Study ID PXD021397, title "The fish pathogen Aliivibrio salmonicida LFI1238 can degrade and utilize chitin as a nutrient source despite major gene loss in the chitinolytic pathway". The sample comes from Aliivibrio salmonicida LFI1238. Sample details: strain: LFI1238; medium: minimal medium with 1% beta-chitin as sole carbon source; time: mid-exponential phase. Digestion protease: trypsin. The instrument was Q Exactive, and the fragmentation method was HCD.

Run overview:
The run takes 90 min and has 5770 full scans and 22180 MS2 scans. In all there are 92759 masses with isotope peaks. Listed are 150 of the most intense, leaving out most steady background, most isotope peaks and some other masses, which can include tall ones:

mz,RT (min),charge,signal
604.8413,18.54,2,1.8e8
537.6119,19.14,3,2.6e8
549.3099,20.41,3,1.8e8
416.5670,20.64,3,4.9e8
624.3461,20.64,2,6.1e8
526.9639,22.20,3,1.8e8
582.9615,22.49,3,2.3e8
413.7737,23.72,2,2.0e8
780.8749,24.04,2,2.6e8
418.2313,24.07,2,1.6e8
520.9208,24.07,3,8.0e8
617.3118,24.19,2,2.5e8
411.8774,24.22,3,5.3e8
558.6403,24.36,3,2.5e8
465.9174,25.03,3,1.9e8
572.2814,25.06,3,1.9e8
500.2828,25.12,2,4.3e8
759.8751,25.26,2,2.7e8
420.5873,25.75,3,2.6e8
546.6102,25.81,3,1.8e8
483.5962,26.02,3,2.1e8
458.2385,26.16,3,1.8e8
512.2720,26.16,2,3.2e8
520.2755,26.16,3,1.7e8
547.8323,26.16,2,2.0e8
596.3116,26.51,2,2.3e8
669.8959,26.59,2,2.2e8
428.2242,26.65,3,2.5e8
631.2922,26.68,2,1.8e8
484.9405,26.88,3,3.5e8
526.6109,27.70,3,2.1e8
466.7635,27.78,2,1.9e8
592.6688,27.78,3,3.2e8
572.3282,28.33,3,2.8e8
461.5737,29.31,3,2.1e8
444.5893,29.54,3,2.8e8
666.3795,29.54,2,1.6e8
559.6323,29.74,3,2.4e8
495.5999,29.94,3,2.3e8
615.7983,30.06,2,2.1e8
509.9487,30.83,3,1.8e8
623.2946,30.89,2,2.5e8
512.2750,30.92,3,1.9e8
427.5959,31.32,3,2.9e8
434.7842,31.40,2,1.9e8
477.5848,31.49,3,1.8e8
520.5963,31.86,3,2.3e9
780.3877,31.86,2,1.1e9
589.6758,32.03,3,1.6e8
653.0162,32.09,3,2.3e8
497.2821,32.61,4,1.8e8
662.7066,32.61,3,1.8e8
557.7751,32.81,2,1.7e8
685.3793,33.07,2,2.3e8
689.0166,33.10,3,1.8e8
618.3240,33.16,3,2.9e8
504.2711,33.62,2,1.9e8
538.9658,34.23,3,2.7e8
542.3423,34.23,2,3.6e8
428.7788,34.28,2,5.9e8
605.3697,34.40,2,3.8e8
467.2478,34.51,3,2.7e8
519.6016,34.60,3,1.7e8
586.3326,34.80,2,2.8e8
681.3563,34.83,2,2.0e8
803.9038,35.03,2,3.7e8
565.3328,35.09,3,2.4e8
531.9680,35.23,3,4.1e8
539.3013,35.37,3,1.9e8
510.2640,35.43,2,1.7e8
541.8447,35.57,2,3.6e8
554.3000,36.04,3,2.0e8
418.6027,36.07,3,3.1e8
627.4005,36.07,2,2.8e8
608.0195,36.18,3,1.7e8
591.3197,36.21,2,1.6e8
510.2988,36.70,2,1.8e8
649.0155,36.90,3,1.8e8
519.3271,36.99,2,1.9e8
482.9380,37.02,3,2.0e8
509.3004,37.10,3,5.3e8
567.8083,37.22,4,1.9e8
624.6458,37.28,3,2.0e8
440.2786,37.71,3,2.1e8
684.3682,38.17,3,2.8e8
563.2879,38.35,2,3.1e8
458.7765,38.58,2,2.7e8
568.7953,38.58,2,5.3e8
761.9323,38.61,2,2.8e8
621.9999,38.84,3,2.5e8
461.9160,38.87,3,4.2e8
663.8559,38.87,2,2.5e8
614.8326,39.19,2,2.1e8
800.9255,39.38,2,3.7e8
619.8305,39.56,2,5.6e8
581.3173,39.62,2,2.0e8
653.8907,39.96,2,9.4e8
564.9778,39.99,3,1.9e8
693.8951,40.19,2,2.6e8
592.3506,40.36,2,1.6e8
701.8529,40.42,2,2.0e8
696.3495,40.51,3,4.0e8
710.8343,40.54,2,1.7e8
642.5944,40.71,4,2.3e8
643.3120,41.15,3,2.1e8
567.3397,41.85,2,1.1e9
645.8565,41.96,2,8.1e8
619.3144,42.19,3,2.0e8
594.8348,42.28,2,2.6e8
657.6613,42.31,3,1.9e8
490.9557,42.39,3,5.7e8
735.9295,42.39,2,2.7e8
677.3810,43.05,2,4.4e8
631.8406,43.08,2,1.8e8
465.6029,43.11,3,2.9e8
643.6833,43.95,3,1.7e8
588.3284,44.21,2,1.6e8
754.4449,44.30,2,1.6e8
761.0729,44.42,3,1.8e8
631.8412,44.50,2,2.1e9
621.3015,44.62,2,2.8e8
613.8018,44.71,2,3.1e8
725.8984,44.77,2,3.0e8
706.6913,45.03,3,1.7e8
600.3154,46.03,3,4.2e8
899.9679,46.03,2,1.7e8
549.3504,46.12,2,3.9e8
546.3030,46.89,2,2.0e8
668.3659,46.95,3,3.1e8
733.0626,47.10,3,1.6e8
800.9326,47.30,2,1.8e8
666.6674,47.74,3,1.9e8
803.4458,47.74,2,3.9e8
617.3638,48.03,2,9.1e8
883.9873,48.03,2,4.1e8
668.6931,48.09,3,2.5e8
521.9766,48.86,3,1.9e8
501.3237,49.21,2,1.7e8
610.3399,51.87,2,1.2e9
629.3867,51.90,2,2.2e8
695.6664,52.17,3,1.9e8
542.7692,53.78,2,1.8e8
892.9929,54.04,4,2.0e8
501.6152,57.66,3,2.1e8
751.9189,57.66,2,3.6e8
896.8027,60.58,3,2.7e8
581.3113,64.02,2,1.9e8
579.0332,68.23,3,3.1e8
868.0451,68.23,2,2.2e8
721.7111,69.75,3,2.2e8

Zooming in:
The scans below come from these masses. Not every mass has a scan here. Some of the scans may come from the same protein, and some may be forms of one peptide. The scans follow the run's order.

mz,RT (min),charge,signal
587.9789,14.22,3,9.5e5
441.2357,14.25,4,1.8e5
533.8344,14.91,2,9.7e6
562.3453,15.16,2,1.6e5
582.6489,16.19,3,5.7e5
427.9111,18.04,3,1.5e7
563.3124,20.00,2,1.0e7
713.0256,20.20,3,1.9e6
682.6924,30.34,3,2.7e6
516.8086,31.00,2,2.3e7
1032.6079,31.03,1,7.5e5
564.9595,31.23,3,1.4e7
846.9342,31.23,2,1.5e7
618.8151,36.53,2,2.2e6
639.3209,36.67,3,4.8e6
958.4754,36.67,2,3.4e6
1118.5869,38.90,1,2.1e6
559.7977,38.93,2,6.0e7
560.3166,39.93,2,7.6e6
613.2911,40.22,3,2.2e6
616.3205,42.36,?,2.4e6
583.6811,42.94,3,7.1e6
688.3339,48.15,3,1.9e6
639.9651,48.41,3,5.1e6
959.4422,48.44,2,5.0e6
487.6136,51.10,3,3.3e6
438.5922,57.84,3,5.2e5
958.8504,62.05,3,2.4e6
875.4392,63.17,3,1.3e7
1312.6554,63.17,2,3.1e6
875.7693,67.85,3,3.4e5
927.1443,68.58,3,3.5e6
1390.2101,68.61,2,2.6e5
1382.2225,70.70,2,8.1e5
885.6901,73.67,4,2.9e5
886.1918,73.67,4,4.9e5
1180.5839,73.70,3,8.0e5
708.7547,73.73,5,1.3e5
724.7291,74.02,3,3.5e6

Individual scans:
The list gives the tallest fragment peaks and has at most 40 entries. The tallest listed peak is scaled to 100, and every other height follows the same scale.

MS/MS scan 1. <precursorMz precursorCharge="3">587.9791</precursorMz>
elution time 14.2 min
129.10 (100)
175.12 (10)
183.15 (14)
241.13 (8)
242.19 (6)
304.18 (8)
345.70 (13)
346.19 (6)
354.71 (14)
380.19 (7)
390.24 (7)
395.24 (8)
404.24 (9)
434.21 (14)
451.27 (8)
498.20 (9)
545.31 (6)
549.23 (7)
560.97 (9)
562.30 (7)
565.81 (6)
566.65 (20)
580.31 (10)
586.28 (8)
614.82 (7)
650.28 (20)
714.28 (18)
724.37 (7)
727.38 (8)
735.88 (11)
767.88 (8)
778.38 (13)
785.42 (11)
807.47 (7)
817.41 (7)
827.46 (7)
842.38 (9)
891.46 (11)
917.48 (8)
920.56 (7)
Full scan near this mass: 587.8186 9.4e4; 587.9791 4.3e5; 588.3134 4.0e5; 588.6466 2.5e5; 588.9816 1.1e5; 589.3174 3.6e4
Proposed peptides:
- KVELHTVIKTDGM(+15.99)M(+15.99)K | firm, 99%
Protein: Exported protein (VSAL_II0797, B6ES66)
Annotation: 498.20: y4; 714.28: y6; 842.38: y7; 767.88: y13++; 817.41: y14++; 304.18: b5++; 354.71: b6++; 807.47: b7; 404.24: b7++; 920.56: b8; 129.10: y1-H2O; 434.21: y4-CH4SO; 549.23: y5-CH4SO; 650.28: y6-CH4SO; 778.38: y7-CH4SO; 891.46: y8-CH4SO; 735.88: y13-CH4SO++; 785.42: y14-CH4SO++; 345.70: b6-H2O++; 346.19: b6-NH3++; 395.24: b7-H2O++; 566.65: precursor-CH4SO+++; 380.19: internal ELH
Likely co-fragmented peptide: TRHSIEYLR, 2+, precursor 587.82. Ions: 175.12: y1; 451.27: y3; 580.31: y4; 724.37: b6; 917.48: y7

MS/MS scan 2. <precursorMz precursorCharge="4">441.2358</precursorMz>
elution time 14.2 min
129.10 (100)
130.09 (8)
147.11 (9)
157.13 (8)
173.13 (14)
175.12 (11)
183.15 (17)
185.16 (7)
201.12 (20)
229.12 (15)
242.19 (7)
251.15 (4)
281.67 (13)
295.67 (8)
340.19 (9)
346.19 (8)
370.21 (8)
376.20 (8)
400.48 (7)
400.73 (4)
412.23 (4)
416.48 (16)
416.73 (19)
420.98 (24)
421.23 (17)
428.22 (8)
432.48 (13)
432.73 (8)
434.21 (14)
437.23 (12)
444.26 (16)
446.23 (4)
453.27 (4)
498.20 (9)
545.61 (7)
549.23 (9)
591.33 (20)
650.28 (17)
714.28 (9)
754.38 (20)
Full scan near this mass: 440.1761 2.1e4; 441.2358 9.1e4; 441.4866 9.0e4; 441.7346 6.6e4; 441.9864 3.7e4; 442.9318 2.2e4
Proposed peptides:
- KVELHTVIKTDGM(+15.99)M(+15.99)K | tentative, 60%
Protein: Exported protein (VSAL_II0797, B6ES66), if the peptide is right
Annotation: 147.11: y1; 498.20: y4; 714.28: y6; 129.10: y1-H2O; 130.09: y1-NH3; 434.21: y4-CH4SO; 549.23: y5-CH4SO; 650.28: y6-CH4SO; 340.19: b3-NH3; 453.27: b4-NH3; 295.67: b5-NH3++; 346.19: b6-NH3++

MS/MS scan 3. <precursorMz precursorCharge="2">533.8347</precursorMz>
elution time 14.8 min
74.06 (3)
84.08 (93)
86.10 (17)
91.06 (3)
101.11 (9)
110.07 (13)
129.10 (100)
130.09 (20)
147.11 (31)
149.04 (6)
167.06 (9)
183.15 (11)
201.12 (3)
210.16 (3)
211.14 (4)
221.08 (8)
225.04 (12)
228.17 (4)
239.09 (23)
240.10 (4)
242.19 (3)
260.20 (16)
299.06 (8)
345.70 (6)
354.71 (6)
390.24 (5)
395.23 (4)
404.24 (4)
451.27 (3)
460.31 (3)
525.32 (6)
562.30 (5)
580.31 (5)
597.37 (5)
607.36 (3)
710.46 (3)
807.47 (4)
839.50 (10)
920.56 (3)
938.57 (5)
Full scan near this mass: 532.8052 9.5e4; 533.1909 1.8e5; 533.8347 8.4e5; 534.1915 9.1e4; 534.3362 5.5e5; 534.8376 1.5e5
Against scan 1, this peptide measures about 695.26 Da lighter. Recurring here: scan 1's b6++, b7, b7++ and b8. Moved by the same mass: scan 1's y7 to 147.11 (y1 here).
Proposed peptides:
- KVELHTVIK | firm, 99%
Protein: Exported protein (VSAL_II0797, B6ES66)
Annotation: 147.11: y1; 260.20: y2; 460.31: y4; 597.37: y5; 710.46: y6; 839.50: y7; 938.57: y8; 228.17: b2; 607.36: b5; 354.71: b6++; 807.47: b7; 404.24: b7++; 920.56: b8; 129.10: y1-H2O; 130.09: y1-NH3; 242.19: y2-H2O; 210.16: b2-H2O; 211.14: b2-NH3; 345.70: b6-H2O++; 395.23: b7-H2O++; 101.11: a1; 525.32: precursor-NH3++; 451.27: internal LHTV; 74.06: immonium T; 84.08: immonium K-NH3; 86.10: immonium L/I; 110.07: immonium H

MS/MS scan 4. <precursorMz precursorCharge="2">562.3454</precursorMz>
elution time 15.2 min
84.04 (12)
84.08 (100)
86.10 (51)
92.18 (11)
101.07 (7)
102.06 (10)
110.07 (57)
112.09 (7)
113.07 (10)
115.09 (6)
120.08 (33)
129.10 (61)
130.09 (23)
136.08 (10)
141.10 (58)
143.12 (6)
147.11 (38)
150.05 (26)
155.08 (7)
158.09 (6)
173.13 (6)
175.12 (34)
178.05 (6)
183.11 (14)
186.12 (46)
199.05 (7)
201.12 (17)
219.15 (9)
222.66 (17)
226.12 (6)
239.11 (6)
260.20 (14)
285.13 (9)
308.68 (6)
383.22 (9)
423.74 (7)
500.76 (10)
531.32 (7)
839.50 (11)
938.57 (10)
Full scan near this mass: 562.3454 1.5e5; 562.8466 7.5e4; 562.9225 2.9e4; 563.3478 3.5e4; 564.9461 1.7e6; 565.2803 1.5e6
Relative to scan 3, this peptide measures about 57.02 Da heavier. Shared peaks include scan 3's y1, y2, y7 and y8. Moved by the same mass, divided by the ion's charge: that scan's b6++ to 383.22.
Proposed peptides:
- K(+57.02)VELHTVIK | fair, 70%
- (+57.02)-KVELHTVIK | speculative, 20%
The peaks do not settle the modification site.
Protein: Exported protein (VSAL_II0797, B6ES66)
Annotation, assuming the first: 147.11: y1; 260.20: y2; 839.50: y7; 938.57: y8; 383.22: b6++; 129.10: y1-H2O; 130.09: y1-NH3; 423.74: b7-H2O++; 84.04: immonium E-H2O; 84.08: immonium K-NH3; 86.10: immonium L/I; 102.06: immonium E; 110.07: immonium H

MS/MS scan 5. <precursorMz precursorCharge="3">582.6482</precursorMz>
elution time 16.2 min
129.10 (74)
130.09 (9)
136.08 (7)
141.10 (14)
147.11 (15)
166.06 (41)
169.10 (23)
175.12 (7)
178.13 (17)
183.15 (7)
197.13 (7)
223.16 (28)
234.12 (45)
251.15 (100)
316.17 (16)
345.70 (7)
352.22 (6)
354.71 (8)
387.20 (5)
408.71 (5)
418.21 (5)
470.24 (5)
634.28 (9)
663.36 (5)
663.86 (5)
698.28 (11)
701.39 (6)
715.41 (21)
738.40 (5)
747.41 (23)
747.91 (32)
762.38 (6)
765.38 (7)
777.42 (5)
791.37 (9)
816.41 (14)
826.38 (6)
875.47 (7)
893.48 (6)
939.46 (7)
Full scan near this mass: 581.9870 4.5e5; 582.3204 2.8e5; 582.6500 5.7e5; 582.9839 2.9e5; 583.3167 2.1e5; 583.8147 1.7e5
Relative to scan 1, the neutral mass is about 15.99 Da lighter. The peaks in common include scan 1's b6++. Shifted by that mass: that scan's y6 to 698.28, y7 to 826.38.
Proposed peptides:
- KVELHTVIKTDGM(+15.99)MK | tentative, 50%
- KVELHTVIKTDGMM(+15.99)K | tentative, 40%
The peaks do not settle the modification site.
Protein: Exported protein (VSAL_II0797, B6ES66)
Annotation, assuming the first: 147.11: y1; 698.28: y6; 826.38: y7; 939.46: y8; 470.24: y8++; 354.71: b6++; 129.10: y1-H2O; 130.09: y1-NH3; 418.21: y4-CH4SO; 634.28: y6-CH4SO; 762.38: y7-CH4SO; 875.47: y8-CH4SO; 345.70: b6-H2O++

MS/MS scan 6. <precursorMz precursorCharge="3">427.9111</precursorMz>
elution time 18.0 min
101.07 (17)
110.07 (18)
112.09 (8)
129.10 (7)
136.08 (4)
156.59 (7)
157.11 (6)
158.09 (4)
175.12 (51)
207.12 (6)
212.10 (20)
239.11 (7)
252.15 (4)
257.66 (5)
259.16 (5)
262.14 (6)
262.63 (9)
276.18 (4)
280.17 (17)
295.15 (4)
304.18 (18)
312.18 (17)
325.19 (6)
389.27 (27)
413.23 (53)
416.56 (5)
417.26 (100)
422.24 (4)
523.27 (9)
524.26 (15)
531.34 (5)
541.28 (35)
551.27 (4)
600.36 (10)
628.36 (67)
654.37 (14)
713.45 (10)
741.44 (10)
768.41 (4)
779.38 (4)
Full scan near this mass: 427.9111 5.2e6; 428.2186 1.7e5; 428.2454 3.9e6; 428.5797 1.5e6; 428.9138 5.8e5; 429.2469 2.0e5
Proposed peptides:
- RFLPNLQTHR | firm, 99%
Protein: Large ribosomal subunit protein bL28 (rpmB, B6EPP2)
Annotation: 175.12: y1; 312.18: y2; 156.59: y2++; 413.23: y3; 207.12: y3++; 541.28: y4; 654.37: y5; 768.41: y6; 304.18: b2; 417.26: b3; 257.66: b4++; 628.36: b5; 741.44: b6; 157.11: y1-H2O; 158.09: y1-NH3; 295.15: y2-NH3; 523.27: y4-H2O; 524.26: y4-NH3; 262.14: y4-H2O++; 262.63: y4-NH3++; 276.18: a2; 389.27: a3; 600.36: a5; 713.45: a6; 422.24: precursor-NH3+++; 212.10: internal PN; 239.11: internal TH; 325.19: internal LPN; 101.07: immonium Q; 110.07: immonium H; 112.09: immonium R-NH3

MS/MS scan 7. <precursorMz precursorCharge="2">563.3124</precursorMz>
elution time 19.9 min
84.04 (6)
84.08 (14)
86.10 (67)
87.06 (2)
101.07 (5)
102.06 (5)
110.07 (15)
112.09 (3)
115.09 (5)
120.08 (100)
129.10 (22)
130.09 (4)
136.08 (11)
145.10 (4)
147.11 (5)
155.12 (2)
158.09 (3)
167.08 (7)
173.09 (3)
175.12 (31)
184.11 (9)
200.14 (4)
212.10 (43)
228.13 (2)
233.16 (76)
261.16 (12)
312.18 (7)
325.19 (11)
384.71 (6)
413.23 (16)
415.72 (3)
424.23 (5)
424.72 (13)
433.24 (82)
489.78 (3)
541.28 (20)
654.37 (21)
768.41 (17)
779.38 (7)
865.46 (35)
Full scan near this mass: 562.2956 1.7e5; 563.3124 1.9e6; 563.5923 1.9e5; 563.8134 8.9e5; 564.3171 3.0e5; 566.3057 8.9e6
Against scan 6, the neutral mass is about 156.10 Da lighter. Recurring here: that scan's y1, y2, y3, y4, y5 and y6. Shifted by that mass: scan 6's b3 to 261.16 (b2 here).
Proposed peptides:
- FLPNLQTHR | firm, 99%
Protein: Large ribosomal subunit protein bL28 (rpmB, B6EPP2)
Annotation: 175.12: y1; 312.18: y2; 413.23: y3; 541.28: y4; 654.37: y5; 768.41: y6; 384.71: y6++; 865.46: y7; 433.24: y7++; 489.78: y8++; 261.16: b2; 158.09: y1-NH3; 424.23: y7-H2O++; 424.72: y7-NH3++; 233.16: a2; 184.11: internal PN-CO; 200.14: internal NL-CO; 212.10: internal PN; 228.13: internal NL; 325.19: internal LPN; 84.04: immonium Q-NH3; 86.10: immonium L/I; 87.06: immonium N; 101.07: immonium Q; 110.07: immonium H; 112.09: immonium R-NH3; 120.08: immonium F

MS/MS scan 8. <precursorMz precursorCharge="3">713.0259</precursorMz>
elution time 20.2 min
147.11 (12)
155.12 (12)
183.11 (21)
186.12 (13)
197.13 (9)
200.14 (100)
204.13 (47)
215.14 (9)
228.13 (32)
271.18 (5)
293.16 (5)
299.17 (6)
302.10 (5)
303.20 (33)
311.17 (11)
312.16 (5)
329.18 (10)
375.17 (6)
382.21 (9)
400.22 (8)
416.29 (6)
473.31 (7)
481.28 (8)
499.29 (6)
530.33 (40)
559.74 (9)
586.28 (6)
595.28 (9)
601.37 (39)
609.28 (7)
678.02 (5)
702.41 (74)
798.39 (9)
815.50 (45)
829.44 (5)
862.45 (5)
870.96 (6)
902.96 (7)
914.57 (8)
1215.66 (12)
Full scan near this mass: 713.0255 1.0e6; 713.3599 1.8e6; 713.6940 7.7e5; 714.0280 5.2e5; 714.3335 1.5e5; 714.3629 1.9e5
Proposed peptides: none found

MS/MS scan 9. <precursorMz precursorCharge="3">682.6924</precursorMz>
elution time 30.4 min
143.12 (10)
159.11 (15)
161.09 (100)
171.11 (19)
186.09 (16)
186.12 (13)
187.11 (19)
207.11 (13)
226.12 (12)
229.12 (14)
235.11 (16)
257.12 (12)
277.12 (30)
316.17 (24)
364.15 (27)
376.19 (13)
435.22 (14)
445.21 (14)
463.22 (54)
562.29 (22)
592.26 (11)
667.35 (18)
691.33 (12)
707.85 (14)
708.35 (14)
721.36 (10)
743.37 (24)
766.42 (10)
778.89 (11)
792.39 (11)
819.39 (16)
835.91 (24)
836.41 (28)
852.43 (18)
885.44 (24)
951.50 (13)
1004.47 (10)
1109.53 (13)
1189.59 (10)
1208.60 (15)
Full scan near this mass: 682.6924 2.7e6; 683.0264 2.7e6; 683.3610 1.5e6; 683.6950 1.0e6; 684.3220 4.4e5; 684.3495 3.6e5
Proposed peptides: no reliable match

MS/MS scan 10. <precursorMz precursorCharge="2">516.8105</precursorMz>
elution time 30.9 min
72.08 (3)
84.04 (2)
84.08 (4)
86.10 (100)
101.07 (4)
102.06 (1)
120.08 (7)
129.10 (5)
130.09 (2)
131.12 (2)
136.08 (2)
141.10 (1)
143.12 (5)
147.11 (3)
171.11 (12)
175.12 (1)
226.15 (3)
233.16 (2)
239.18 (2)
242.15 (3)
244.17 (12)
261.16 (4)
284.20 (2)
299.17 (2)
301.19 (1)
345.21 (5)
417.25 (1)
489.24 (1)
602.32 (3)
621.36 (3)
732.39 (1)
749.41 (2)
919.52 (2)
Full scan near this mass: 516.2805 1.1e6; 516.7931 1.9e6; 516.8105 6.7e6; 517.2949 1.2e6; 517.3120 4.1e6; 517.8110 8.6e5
Proposed peptides:
- IGLQYLTPK | firm, 99%
Protein: Phosphatidylserine decarboxylase proenzyme (psd, B6EMR5)
Annotation: 147.11: y1; 244.17: y2; 345.21: y3; 621.36: y5; 749.41: y6; 919.52: y8; 171.11: b2; 284.20: b3; 129.10: y1-H2O; 130.09: y1-NH3; 226.15: y2-H2O; 732.39: y6-NH3; 143.12: a2; 242.15: internal LQ; 299.17: internal GLQ; 84.04: immonium Q-NH3; 84.08: immonium K-NH3; 86.10: immonium L/I; 101.07: immonium Q; 136.08: immonium Y

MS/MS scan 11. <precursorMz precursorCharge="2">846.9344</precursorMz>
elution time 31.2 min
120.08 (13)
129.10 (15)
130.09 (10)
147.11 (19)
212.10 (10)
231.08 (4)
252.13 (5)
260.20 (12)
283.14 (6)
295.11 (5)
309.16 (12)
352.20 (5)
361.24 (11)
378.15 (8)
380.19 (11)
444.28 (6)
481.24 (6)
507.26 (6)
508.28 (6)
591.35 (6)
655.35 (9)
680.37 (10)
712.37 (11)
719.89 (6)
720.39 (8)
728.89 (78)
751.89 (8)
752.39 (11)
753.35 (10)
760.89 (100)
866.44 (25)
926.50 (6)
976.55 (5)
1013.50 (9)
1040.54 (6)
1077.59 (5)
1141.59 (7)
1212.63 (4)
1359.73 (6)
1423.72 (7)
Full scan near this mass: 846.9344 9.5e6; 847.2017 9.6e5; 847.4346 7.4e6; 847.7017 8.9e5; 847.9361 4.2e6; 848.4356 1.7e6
Proposed peptides:
- ATPPNATNSAIFM(+15.99)TIK | firm, 99%
Protein: Exported protein (VSAL_II0797, B6ES66)
Annotation: 147.11: y1; 260.20: y2; 361.24: y3; 508.28: y4; 655.35: y5; 926.50: y8; 1040.54: y9; 1141.59: y10; 1212.63: y11; 1423.72: y13; 712.37: y13++; 760.89: y14++; 481.24: b5; 129.10: y1-H2O; 130.09: y1-NH3; 444.28: y4-CH4SO; 591.35: y5-CH4SO; 976.55: y9-CH4SO; 1077.59: y10-CH4SO; 1359.73: y13-CH4SO; 680.37: y13-CH4SO++; 728.89: y14-CH4SO++; 751.89: y14-H2O++; 752.39: y14-NH3++; 252.13: b3-H2O; 212.10: internal PN; 283.14: internal PNA; 295.11: internal FM(+15.99); 309.16: internal PPN; 380.19: internal PPNA; 120.08: immonium F

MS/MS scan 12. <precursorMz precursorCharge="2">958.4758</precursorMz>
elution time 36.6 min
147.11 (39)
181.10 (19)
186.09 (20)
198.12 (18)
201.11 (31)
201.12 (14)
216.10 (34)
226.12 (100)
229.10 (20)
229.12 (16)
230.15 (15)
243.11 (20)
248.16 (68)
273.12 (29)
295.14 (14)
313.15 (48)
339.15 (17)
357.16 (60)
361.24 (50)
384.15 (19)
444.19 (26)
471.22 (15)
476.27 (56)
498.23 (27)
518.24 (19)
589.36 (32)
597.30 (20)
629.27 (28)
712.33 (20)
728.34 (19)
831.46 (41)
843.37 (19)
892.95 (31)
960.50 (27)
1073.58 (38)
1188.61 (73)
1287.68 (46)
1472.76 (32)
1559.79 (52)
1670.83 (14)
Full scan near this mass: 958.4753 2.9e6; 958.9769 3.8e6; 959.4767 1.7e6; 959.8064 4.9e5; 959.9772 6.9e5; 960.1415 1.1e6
Proposed peptides:
- MPQSGQVDLENQLDLTK | firm, 99%
Protein: Carbonic anhydrase (cah, B6EIU7)
Annotation: 147.11: y1; 248.16: y2; 361.24: y3; 476.27: y4; 589.36: y5; 831.46: y7; 960.50: y8; 1073.58: y9; 1188.61: y10; 1287.68: y11; 1472.76: y13; 1559.79: y14; 892.95: y16++; 229.10: b2; 357.16: b3; 444.19: b4; 629.27: b6; 728.34: b7; 843.37: b8; 230.15: y2-H2O; 1670.83: y15-NH3; 339.15: b3-H2O; 201.11: a2; 186.09: internal GQ; 198.12: internal PQ-CO; 201.12: internal DL-CO; 216.10: internal QS; 226.12: internal PQ; 229.12: internal DL; 243.11: internal NQ; 273.12: internal QSG; 295.14: internal PQS-H2O; 313.15: internal PQS; 471.22: internal NQLD; 498.23: internal PQSGQ; 597.30: internal PQSGQV

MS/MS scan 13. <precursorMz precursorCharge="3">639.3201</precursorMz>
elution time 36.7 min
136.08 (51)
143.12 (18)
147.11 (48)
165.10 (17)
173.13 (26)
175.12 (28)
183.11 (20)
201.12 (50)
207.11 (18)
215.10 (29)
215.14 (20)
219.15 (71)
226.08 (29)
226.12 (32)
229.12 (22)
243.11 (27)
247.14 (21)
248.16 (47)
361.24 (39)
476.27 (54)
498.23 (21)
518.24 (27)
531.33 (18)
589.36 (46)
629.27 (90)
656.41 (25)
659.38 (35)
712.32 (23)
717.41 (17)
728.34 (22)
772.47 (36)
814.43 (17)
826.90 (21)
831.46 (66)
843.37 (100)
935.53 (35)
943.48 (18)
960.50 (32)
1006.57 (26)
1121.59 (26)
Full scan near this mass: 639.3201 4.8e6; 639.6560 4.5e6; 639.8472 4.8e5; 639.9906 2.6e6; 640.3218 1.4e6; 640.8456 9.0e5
Same neutral mass as scan 12, at another charge and at about the same time. Recurring here: scan 12's b8, y1, y2, y3, y4, y5, y7 and y8.
Proposed peptides:
- MPQSGQVDLENQLDLTK | firm, 99%
Protein: Carbonic anhydrase (cah, B6EIU7)
Annotation: 147.11: y1; 248.16: y2; 361.24: y3; 476.27: y4; 589.36: y5; 717.41: y6; 831.46: y7; 960.50: y8; 629.27: b6; 728.34: b7; 843.37: b8; 814.43: y7-NH3; 943.48: y8-NH3; 201.12: internal DL-CO; 215.10: internal VD; 215.14: internal LT; 226.12: internal PQ; 229.12: internal DL; 243.11: internal NQ; 498.23: internal PQSGQ

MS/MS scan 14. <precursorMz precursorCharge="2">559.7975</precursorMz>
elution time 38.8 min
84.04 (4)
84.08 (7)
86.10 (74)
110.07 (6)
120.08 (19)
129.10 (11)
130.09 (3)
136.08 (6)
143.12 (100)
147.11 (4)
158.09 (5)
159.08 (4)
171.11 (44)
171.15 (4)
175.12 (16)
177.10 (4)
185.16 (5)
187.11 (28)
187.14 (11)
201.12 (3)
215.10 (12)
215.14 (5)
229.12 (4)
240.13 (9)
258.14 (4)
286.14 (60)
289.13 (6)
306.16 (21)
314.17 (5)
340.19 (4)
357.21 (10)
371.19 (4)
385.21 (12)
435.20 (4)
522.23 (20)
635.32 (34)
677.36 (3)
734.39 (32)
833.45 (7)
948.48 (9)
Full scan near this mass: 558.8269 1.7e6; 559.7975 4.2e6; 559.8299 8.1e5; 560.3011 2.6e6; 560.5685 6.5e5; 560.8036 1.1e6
Proposed peptides:
- GIDVVLSEMR | firm, 99%
Protein: Large ribosomal subunit protein bL28 (rpmB, B6EPP2)
Annotation: 175.12: y1; 306.16: y2; 435.20: y3; 522.23: y4; 635.32: y5; 734.39: y6; 833.45: y7; 948.48: y8; 171.11: b2; 286.14: b3; 385.21: b4; 158.09: y1-NH3; 289.13: y2-NH3; 143.12: a2; 258.14: a3; 357.21: a4; 187.11: internal DV-CO; 201.12: internal LS; 215.10: internal DV; 229.12: internal ID; 314.17: internal DVV; 84.04: immonium E-H2O; 86.10: immonium L/I

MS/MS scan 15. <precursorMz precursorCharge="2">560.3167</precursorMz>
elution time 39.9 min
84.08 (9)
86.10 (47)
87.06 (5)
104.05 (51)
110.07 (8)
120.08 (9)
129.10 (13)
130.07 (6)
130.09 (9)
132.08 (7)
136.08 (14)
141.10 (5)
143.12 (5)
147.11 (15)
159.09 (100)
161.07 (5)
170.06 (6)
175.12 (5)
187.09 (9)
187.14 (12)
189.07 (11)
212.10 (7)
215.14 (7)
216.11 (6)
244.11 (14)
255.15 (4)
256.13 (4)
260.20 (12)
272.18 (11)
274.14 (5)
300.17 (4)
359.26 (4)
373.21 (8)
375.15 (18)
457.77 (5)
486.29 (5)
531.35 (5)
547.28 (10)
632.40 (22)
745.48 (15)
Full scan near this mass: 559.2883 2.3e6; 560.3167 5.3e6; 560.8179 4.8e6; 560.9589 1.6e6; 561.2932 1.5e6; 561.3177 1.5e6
Proposed peptides:
- MGWLTTAVIK | firm, 99%
Protein: Phosphatidylserine decarboxylase proenzyme (psd, B6EMR5)
Annotation: 147.11: y1; 260.20: y2; 359.26: y3; 531.35: y5; 632.40: y6; 745.48: y7; 189.07: b2; 375.15: b3; 129.10: y1-H2O; 130.09: y1-NH3; 457.77: y8-NH3++; 161.07: a2; 187.14: internal LT-CO; 215.14: internal LT; 216.11: internal GW-CO; 244.11: internal GW; 256.13: internal TTA-H2O; 272.18: internal WL-CO; 274.14: internal TTA; 300.17: internal WL; 373.21: internal TTAV; 84.08: immonium K-NH3; 86.10: immonium L/I; 104.05: immonium M; 159.09: immonium W

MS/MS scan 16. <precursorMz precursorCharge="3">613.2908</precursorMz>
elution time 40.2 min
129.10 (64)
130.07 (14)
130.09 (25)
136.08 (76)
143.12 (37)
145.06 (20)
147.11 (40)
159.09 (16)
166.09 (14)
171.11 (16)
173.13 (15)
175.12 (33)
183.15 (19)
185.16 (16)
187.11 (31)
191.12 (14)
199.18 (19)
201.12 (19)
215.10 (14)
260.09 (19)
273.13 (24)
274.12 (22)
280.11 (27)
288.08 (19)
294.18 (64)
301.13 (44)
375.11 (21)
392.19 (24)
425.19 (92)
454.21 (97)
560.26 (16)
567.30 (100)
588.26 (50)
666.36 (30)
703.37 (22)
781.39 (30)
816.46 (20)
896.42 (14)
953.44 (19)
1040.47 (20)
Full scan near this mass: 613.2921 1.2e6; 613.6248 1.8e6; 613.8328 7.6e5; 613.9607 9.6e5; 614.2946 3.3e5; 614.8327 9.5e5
Proposed peptides:
- TWHYPLSGDDVIC(+57.02)FK | firm, 99%
Protein: Phosphatidylserine decarboxylase proenzyme (psd, B6EMR5)
Annotation: 147.11: y1; 294.18: y2; 454.21: y3; 567.30: y4; 666.36: y5; 781.39: y6; 896.42: y7; 953.44: y8; 1040.47: y9; 425.19: b3; 588.26: b4; 129.10: y1-H2O; 130.09: y1-NH3; 560.26: a4; 145.06: internal SG; 173.13: internal LS-CO; 187.11: internal DV-CO; 201.12: internal LS; 215.10: internal DV; 260.09: internal SGD; 273.13: internal HY-CO; 274.12: internal IC(+57.02); 288.08: internal GDD; 301.13: internal HY; 375.11: internal SGDD; 136.08: immonium Y; 159.09: immonium W

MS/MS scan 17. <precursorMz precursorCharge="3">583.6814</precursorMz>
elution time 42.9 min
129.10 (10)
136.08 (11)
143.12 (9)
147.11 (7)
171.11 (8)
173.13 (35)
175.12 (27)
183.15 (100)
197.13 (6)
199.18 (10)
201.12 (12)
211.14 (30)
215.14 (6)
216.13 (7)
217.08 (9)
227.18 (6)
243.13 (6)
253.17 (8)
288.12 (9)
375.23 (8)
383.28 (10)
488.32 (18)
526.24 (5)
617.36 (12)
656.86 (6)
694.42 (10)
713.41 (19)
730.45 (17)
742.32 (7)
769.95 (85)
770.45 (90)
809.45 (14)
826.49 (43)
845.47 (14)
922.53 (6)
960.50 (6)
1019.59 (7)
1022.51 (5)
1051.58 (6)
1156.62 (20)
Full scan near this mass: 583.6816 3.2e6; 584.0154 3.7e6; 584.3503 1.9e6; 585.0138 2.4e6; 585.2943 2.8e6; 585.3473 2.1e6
Proposed peptides: unidentified

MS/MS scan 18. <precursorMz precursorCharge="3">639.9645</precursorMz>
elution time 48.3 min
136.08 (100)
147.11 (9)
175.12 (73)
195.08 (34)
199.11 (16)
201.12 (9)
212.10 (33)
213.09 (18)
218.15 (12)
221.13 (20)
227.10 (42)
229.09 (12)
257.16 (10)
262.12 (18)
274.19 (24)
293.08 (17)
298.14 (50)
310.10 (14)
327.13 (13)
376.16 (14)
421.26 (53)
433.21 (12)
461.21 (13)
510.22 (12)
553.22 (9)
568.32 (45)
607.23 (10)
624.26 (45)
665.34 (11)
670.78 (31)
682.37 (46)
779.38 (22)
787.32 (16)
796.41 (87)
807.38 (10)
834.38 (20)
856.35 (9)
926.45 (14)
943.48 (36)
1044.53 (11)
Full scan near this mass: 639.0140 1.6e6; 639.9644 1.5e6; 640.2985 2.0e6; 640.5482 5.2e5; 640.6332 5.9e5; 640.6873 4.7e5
Proposed peptides:
- NPDPEAYSTFNNFFVR | firm, 99%
Protein: Phosphatidylserine decarboxylase proenzyme (psd, B6EMR5)
Annotation: 175.12: y1; 274.19: y2; 421.26: y3; 568.32: y4; 682.37: y5; 796.41: y6; 943.48: y7; 1044.53: y8; 212.10: b2; 327.13: b3; 553.22: b5; 624.26: b6; 787.32: b7; 257.16: y2-NH3; 665.34: y5-NH3; 779.38: y6-NH3; 926.45: y7-NH3; 195.08: b2-NH3; 310.10: b3-NH3; 607.23: b6-NH3; 856.35: b8-H2O; 199.11: internal PE-CO; 213.09: internal PD; 227.10: internal PE; 229.09: internal NN; 262.12: internal FN; 298.14: internal PEA; 376.16: internal FNN; 461.21: internal PEAY; 510.22: internal PDPEA; 136.08: immonium Y

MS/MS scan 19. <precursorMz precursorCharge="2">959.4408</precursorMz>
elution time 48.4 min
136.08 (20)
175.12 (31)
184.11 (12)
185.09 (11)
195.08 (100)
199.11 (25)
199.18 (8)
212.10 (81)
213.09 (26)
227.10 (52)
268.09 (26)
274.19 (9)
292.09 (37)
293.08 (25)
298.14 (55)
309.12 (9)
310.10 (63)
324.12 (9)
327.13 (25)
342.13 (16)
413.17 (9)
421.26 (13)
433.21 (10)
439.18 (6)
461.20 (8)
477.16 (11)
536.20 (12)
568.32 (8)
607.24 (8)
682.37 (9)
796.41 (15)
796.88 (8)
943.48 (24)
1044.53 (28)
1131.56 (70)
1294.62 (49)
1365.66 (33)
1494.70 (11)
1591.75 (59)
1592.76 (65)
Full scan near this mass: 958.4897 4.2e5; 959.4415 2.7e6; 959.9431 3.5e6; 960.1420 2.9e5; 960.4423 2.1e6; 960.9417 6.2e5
The same neutral mass as scan 18, in a different charge state and at about the same time. Shared peaks include scan 18's y1, y2, y3, y4, y5, y6, y7 and y8.
Proposed peptides:
- NPDPEAYSTFNNFFVR | firm, 99%
Protein: Phosphatidylserine decarboxylase proenzyme (psd, B6EMR5)
Annotation: 175.12: y1; 274.19: y2; 421.26: y3; 568.32: y4; 682.37: y5; 796.41: y6; 943.48: y7; 1044.53: y8; 1131.56: y9; 1294.62: y10; 1365.66: y11; 1494.70: y12; 1591.75: y13; 212.10: b2; 327.13: b3; 195.08: b2-NH3; 309.12: b3-H2O; 310.10: b3-NH3; 536.20: b5-NH3; 607.24: b6-NH3; 184.11: a2; 185.09: internal PD-CO; 199.11: internal PE-CO; 213.09: internal PD; 227.10: internal PE; 298.14: internal PEA; 324.12: internal DPE-H2O; 342.13: internal DPE; 413.17: internal DPEA; 439.18: internal PDPE; 461.20: internal PEAY; 136.08: immonium Y; 1592.76: y13 isotope

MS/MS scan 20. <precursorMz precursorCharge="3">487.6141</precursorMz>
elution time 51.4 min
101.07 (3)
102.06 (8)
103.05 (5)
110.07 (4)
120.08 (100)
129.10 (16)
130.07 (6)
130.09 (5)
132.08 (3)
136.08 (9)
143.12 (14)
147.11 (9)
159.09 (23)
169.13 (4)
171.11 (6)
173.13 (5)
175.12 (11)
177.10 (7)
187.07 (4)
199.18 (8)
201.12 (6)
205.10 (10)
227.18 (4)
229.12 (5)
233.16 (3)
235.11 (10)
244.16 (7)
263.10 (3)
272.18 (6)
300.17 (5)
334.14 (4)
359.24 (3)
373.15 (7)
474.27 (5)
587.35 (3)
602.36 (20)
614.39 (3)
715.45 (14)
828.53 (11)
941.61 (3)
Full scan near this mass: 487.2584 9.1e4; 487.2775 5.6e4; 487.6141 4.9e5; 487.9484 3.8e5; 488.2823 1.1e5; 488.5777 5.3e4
Proposed peptides:
- FGEWLLIDALRK | firm, 99%
Protein: N-acetyltransferase domain-containing protein (VSAL_I1639, B6EME0)
Annotation: 147.11: y1; 602.36: y5; 715.45: y6; 828.53: y7; 941.61: y8; 205.10: b2; 334.14: b3; 129.10: y1-H2O; 130.09: y1-NH3; 177.10: a2; 187.07: internal GE; 199.18: internal LL-CO; 201.12: internal ID-CO; 227.18: internal LL; 229.12: internal ID; 272.18: internal WL-CO; 300.17: internal WL; 373.15: internal GEW; 102.06: immonium E; 120.08: immonium F; 159.09: immonium W

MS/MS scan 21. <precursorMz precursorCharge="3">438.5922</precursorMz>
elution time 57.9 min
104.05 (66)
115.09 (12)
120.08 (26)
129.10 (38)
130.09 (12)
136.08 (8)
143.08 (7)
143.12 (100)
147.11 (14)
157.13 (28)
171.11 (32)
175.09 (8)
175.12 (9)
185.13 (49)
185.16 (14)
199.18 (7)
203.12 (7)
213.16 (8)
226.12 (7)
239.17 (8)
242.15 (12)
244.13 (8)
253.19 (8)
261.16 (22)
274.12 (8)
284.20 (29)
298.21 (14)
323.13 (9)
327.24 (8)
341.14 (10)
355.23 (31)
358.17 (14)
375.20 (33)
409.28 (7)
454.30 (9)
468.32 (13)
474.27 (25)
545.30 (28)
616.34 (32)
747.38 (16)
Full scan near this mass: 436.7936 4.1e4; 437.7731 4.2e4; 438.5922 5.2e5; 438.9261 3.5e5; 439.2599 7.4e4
Proposed peptides:
- GLIALVMAAVNNK | firm, 99%
Protein: Fe-S metabolism associated domain-containing protein (VSAL_I0689, B6EGF8)
Annotation: 147.11: y1; 261.16: y2; 375.20: y3; 474.27: y4; 545.30: y5; 616.34: y6; 747.38: y7; 171.11: b2; 284.20: b3; 355.23: b4; 468.32: b5; 129.10: y1-H2O; 130.09: y1-NH3; 244.13: y2-NH3; 358.17: y3-NH3; 143.12: a2; 327.24: a4; 115.09: internal AA-CO; 143.08: internal AA; 157.13: internal IA-CO; 185.13: internal IA; 185.16: internal LV-CO; 213.16: internal LV; 242.15: internal AAV; 274.12: internal MAA; 298.21: internal LIA; 104.05: immonium M

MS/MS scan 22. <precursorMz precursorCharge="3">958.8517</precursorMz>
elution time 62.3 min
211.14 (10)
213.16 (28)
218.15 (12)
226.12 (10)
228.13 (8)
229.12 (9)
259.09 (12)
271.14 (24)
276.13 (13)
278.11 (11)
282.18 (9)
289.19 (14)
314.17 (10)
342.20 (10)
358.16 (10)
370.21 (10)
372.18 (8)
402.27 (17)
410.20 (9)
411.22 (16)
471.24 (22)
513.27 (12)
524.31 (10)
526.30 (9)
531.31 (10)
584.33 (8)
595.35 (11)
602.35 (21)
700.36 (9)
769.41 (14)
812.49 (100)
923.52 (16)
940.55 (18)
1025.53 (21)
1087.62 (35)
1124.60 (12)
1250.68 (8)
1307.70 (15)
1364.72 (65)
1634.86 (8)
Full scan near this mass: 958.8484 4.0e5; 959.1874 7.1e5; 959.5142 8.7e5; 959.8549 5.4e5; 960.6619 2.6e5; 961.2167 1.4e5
Proposed peptides: unknown

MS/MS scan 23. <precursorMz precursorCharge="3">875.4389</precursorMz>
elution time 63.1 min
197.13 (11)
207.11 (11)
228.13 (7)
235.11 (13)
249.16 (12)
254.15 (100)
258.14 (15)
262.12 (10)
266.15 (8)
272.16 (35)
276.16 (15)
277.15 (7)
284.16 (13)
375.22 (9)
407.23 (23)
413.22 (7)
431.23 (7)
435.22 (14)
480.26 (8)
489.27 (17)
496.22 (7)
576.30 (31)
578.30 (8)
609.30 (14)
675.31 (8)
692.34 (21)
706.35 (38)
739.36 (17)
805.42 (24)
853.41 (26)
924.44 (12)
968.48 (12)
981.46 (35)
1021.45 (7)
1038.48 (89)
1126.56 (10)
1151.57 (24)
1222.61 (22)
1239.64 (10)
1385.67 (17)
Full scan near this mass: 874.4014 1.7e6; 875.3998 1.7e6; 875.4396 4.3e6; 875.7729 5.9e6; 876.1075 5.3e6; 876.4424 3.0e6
Proposed peptides:
- ASLYPVSFFNIYALGGANYSNVEK | firm, 99%
Protein: Outer membrane protein (VSAL_I3038, B6EHE3)
Annotation: 276.16: y2; 375.22: y3; 489.27: y4; 576.30: y5; 739.36: y6; 853.41: y7; 924.44: y8; 981.46: y9; 1038.48: y10; 1151.57: y11; 1222.61: y12; 1385.67: y13; 272.16: b3; 435.22: b4; 1126.56: b10; 1239.64: b11; 258.14: y2-H2O; 1021.45: y10-NH3; 254.15: b3-H2O; 407.23: a4; 197.13: internal PV; 207.11: internal SF-CO; 228.13: internal NI; 235.11: internal SF; 249.16: internal LY-CO; 262.12: internal FN; 266.15: internal PVS-H2O; 277.15: internal LY; 284.16: internal PVS; 431.23: internal PVSF; 496.22: internal SFFN; 578.30: internal PVSFF; 692.34: internal PVSFFN

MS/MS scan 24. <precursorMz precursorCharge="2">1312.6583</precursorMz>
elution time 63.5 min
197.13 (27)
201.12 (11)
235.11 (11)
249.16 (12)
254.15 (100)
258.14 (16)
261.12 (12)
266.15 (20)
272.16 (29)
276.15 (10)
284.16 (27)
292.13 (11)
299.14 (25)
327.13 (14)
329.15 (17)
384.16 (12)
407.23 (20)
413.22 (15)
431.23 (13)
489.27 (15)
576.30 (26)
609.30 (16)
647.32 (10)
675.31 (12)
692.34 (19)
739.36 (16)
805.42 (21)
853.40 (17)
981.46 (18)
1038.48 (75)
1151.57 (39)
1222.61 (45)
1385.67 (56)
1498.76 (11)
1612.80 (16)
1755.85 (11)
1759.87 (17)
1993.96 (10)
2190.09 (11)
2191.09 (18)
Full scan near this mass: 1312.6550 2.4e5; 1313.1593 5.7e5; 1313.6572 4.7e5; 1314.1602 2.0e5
The same neutral mass as scan 23, in a different charge state and at about the same time. Shared peaks include that scan's y5, y6, y7, y9, y10, y11, y12 and y13.
Proposed peptides:
- ASLYPVSFFNIYALGGANYSNVEK | firm, 99%
Protein: Outer membrane protein (VSAL_I3038, B6EHE3)
Annotation: 276.15: y2; 489.27: y4; 576.30: y5; 739.36: y6; 853.40: y7; 981.46: y9; 1038.48: y10; 1151.57: y11; 1222.61: y12; 1385.67: y13; 1498.76: y14; 1612.80: y15; 1759.87: y16; 1993.96: y18; 2190.09: y20; 272.16: b3; 258.14: y2-H2O; 254.15: b3-H2O; 197.13: internal PV; 201.12: internal SL; 235.11: internal SF; 261.12: internal YP; 266.15: internal PVS-H2O; 284.16: internal PVS; 431.23: internal PVSF; 692.34: internal PVSFFN; 2191.09: y20 isotope

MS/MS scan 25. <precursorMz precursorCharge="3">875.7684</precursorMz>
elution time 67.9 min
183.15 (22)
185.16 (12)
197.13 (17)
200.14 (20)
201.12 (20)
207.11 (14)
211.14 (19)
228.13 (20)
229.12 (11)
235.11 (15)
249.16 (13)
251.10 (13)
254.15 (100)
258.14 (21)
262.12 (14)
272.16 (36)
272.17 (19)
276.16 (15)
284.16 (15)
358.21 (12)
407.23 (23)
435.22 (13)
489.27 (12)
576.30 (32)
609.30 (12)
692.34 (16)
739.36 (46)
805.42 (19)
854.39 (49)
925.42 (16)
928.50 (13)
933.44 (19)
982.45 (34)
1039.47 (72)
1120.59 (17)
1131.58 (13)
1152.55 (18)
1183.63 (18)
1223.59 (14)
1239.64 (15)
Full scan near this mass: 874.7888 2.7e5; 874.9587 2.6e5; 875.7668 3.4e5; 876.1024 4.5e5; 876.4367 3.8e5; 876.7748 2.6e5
Against scan 24, the neutral mass is about 0.98 Da heavier. The peaks in common include that scan's b3, y2, y4, y5 and y6. Shifted by that mass: that scan's y7 to 854.39, y9 to 982.45, y10 to 1039.47, y11 to 1152.55, y12 to 1223.59.
Proposed peptides:
- ASLYPVSFFNIYALGGAN(+0.98)YSNVEK | firm, 99%
Protein: Outer membrane protein (VSAL_I3038, B6EHE3)
Annotation: 276.16: y2; 489.27: y4; 576.30: y5; 739.36: y6; 854.39: y7; 925.42: y8; 982.45: y9; 1039.47: y10; 1152.55: y11; 1223.59: y12; 272.16: b3; 435.22: b4; 1239.64: b11; 258.14: y2-H2O; 254.15: b3-H2O; 407.23: a4; 197.13: internal PV; 200.14: internal NI-CO; 201.12: internal SL; 207.11: internal SF-CO; 228.13: internal NI; 229.12: internal VE; 235.11: internal SF; 251.10: internal YS; 262.12: internal FN; 284.16: internal PVS

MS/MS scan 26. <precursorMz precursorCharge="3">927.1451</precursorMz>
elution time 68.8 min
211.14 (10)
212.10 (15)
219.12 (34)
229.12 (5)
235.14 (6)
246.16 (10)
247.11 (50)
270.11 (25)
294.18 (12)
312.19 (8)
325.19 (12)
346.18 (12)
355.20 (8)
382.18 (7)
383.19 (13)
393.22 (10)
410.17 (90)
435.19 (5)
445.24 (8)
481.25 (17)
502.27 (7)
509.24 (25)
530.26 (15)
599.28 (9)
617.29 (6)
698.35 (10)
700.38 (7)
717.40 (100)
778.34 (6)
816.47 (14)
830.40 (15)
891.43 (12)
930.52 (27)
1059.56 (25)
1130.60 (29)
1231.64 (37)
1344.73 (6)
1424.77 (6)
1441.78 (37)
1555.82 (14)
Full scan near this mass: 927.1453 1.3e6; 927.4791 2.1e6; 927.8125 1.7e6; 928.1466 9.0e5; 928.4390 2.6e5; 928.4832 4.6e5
Proposed peptides:
- M(+15.99)VYVPGDLFSVNPLTAENVPNLFAR | firm, 99%
Protein: Phosphatidylserine decarboxylase proenzyme (psd, B6EMR5)
Annotation: 246.16: y2; 393.22: y3; 717.40: y6; 816.47: y7; 930.52: y8; 1059.56: y9; 1130.60: y10; 1231.64: y11; 1344.73: y12; 1441.78: y13; 1555.82: y14; 247.11: b2; 410.17: b3; 509.24: b4; 778.34: b7; 891.43: b8; 700.38: y6-NH3; 346.18: b3-CH4SO; 445.24: b4-CH4SO; 219.12: a2; 382.18: a3; 481.25: a4; 211.14: internal PL; 212.10: internal NP; 229.12: internal DL; 270.11: internal PGD; 294.18: internal PLT-H2O; 312.19: internal PLT; 325.19: internal NPL; 383.19: internal PGDL; 530.26: internal PGDLF; 617.29: internal PGDLFS

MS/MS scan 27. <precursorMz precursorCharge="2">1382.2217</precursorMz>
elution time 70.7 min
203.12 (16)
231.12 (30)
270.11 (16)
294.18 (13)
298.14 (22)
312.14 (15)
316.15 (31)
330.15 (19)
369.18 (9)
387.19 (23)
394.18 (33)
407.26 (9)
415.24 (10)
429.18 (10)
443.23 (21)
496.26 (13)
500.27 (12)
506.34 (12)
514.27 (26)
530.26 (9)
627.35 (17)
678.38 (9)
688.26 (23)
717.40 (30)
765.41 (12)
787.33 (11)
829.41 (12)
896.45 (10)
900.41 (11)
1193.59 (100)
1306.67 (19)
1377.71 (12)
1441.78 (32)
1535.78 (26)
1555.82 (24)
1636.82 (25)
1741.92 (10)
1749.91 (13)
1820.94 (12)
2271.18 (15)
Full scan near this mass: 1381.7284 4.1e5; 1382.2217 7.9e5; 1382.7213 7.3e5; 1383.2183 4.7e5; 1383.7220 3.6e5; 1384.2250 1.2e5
Against scan 26, the neutral mass is about 15.98 Da lighter. Recurring here: scan 26's y6, y13 and y14. Shifted by that mass: scan 26's b3 to 394.18.
Proposed peptides:
- MVYVPGDLFSVNPLTAENVPNLFAR | good, 90%
Protein: Phosphatidylserine decarboxylase proenzyme (psd, B6EMR5)
Annotation: 717.40: y6; 1441.78: y13; 1555.82: y14; 1741.92: y16; 2271.18: y21; 231.12: b2; 394.18: b3; 203.12: a2; 270.11: internal PGD; 369.18: internal VPGD; 530.26: internal PGDLF
Likely co-fragmented peptide: LSDLAPTMLALTGTAIPAEMSGDVLFK, 2+, precursor 1381.72. Ions: 294.18: y2; 316.15: b3; 407.26: y3; 500.27: b5; 506.34: y4; 678.38: y6; 765.41: y7; 829.41: b8; 896.45: y8; 1193.59: y11; 1306.67: y12; 1377.71: y13; 1535.78: y15; 1636.82: y16; 1749.91: y17; 1820.94: y18

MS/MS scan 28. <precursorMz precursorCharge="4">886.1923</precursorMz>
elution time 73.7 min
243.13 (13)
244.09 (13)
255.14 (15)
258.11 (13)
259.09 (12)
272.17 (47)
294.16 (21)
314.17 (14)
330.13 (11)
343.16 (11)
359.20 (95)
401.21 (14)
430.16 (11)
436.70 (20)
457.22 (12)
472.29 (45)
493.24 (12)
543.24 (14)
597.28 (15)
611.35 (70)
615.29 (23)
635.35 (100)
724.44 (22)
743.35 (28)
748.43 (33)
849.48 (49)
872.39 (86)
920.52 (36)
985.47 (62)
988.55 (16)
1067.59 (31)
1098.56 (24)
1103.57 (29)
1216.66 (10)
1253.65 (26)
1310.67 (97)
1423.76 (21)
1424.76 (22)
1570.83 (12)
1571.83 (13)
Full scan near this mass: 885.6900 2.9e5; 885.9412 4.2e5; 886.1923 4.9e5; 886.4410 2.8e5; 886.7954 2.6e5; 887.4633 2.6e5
Proposed peptides:
- GHVYSAQELLGGDAELAEEFIGGEFATLYLSPR isolated at M+2 | firm, 99%
Protein: Phosphatidylserine decarboxylase proenzyme (psd, B6EMR5)
Annotation: 272.17: y2; 359.20: y3; 472.29: y4; 635.35: y5; 748.43: y6; 849.48: y7; 920.52: y8; 1067.59: y9; 1253.65: y11; 1310.67: y12; 1423.76: y13; 1570.83: y14; 294.16: b3; 457.22: b4; 615.29: b6; 743.35: b7; 872.39: b8; 436.70: b8++; 985.47: b9; 493.24: b9++; 1098.56: b10; 255.14: y2-NH3; 597.28: b6-H2O; 243.13: internal EL; 244.09: internal GDA; 258.11: internal QE; 259.09: internal EE; 314.17: internal AEL; 330.13: internal AEE; 343.16: internal LGGD; 1424.76: y13 isotope; 1571.83: y14 isotope

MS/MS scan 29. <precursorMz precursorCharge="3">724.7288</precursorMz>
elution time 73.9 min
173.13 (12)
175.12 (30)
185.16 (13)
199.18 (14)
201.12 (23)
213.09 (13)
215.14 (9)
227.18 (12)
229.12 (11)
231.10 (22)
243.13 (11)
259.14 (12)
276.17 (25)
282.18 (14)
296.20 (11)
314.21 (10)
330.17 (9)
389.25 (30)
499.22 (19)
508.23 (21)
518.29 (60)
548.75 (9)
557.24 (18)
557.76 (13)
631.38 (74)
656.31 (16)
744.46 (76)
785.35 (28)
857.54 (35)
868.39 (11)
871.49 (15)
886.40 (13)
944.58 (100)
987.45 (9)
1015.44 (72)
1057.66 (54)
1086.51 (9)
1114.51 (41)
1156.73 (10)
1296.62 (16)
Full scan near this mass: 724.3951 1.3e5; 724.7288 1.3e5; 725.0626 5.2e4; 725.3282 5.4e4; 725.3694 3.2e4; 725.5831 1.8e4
Proposed peptides: no reliable match
A peptide near this m/z would explain some peaks: GNRNDVETEVISLILELTR, 3+, precursor 724.39. Ions: 175.12: y1; 276.17: y2; 389.25: y3; 518.29: y4; 557.24: b5; 631.38: y5; 656.31: b6; 744.46: y6; 785.35: b7; 857.54: y7; 886.40: b8; 944.58: y8; 1015.44: b9; 1057.66: y9; 1114.51: b10; 1156.73: y10

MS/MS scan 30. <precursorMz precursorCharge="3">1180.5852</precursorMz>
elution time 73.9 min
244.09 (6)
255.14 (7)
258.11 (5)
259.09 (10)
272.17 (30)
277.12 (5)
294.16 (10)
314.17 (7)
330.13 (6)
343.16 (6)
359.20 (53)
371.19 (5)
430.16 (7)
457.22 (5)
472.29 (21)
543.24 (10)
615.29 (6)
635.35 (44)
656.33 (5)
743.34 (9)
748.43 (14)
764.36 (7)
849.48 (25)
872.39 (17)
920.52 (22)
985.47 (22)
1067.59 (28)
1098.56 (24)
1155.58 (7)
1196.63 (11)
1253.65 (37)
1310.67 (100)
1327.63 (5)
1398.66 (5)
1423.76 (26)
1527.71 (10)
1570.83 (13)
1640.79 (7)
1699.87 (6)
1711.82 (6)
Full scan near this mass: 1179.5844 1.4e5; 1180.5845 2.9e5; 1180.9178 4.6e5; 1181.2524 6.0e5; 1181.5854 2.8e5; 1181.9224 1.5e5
Proposed peptides:
- GHVYSAQELLGGDAELAEEFIGGEFATLYLSPR | firm, 99%
Protein: Phosphatidylserine decarboxylase proenzyme (psd, B6EMR5)
Annotation: 272.17: y2; 359.20: y3; 472.29: y4; 635.35: y5; 748.43: y6; 849.48: y7; 920.52: y8; 1067.59: y9; 1196.63: y10; 1253.65: y11; 1310.67: y12; 1423.76: y13; 1570.83: y14; 1699.87: y15; 294.16: b3; 457.22: b4; 615.29: b6; 743.34: b7; 872.39: b8; 985.47: b9; 1098.56: b10; 1155.58: b11; 1327.63: b13; 1398.66: b14; 1527.71: b15; 764.36: b15++; 1640.79: b16; 1711.82: b17; 255.14: y2-NH3; 244.09: internal GDA; 258.11: internal QE; 259.09: internal EE; 277.12: internal EF; 314.17: internal AEL; 330.13: internal AEE; 343.16: internal LGGD; 371.19: internal QEL

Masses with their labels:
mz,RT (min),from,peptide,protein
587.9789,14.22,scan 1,KVELHTVIKTDGM(+15.99)M(+15.99)K,Exported protein (B6ES66)
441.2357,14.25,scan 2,KVELHTVIKTDGM(+15.99)M(+15.99)K (uncertain),"Exported protein (B6ES66), if the peptide is right"
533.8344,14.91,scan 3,KVELHTVIK,Exported protein (B6ES66)
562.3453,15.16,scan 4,K(+57.02)VELHTVIK (site uncertain),Exported protein (B6ES66)
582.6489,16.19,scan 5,KVELHTVIKTDGM(+15.99)MK (site uncertain),Exported protein (B6ES66)
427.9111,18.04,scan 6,RFLPNLQTHR,rpmB
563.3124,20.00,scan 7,FLPNLQTHR,rpmB
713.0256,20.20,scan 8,unassigned,-
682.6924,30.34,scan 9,unassigned,-
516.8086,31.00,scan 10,IGLQYLTPK,psd
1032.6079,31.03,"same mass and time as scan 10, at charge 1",IGLQYLTPK,psd
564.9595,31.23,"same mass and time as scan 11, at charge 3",ATPPNATNSAIFM(+15.99)TIK,Exported protein (B6ES66)
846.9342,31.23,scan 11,ATPPNATNSAIFM(+15.99)TIK,Exported protein (B6ES66)
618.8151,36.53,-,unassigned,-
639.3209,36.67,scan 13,MPQSGQVDLENQLDLTK,cah
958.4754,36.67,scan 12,MPQSGQVDLENQLDLTK,cah
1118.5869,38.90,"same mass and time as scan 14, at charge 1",GIDVVLSEMR,rpmB
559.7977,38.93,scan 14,GIDVVLSEMR,rpmB
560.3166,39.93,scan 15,MGWLTTAVIK,psd
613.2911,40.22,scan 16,TWHYPLSGDDVIC(+57.02)FK,psd
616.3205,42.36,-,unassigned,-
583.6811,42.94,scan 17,unassigned,-
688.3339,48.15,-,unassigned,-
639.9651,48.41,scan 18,NPDPEAYSTFNNFFVR,psd
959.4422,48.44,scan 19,NPDPEAYSTFNNFFVR,psd
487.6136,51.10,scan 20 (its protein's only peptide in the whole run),FGEWLLIDALRK,N-acetyltransferase domain-containing protein (B6EME0) (rests on one peptide)
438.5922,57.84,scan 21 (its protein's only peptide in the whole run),GLIALVMAAVNNK,Fe-S metabolism associated domain-containing protein (B6EGF8) (rests on one peptide)
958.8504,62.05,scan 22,unassigned,-
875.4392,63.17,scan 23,ASLYPVSFFNIYALGGANYSNVEK,Outer membrane protein (B6EHE3)
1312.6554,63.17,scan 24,ASLYPVSFFNIYALGGANYSNVEK,Outer membrane protein (B6EHE3)
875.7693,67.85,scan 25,ASLYPVSFFNIYALGGAN(+0.98)YSNVEK,Outer membrane protein (B6EHE3)
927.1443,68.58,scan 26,M(+15.99)VYVPGDLFSVNPLTAENVPNLFAR,psd
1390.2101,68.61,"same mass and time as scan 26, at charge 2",M(+15.99)VYVPGDLFSVNPLTAENVPNLFAR,psd
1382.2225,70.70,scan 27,MVYVPGDLFSVNPLTAENVPNLFAR,psd
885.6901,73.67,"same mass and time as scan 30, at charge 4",GHVYSAQELLGGDAELAEEFIGGEFATLYLSPR,psd
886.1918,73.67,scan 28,GHVYSAQELLGGDAELAEEFIGGEFATLYLSPR isolated at M+2,psd
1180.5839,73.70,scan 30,GHVYSAQELLGGDAELAEEFIGGEFATLYLSPR,psd
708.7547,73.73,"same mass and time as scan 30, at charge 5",GHVYSAQELLGGDAELAEEFIGGEFATLYLSPR,psd
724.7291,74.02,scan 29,unassigned,-

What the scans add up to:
- Scans 1, 3, 4, 5 and 11: 3 peptides of Exported protein (VSAL_II0797, B6ES66). These scans cover residues 32-47 and 66-80 of its 148 residues. Scan 2 may belong here too.
- Scans 6, 7 and 14: 3 peptides of Large ribosomal subunit protein bL28 (rpmB, B6EPP2). These scans cover residues 28-37 and 63-72 of its 78 residues.
- Scans 10, 15, 16, 18, 19, 26, 27, 28 and 30: 6 peptides of Phosphatidylserine decarboxylase proenzyme (psd, B6EMR5). These scans cover residues 7-15, 30-39, 54-69, 109-141, 157-181 and 227-241 of its 287 residues.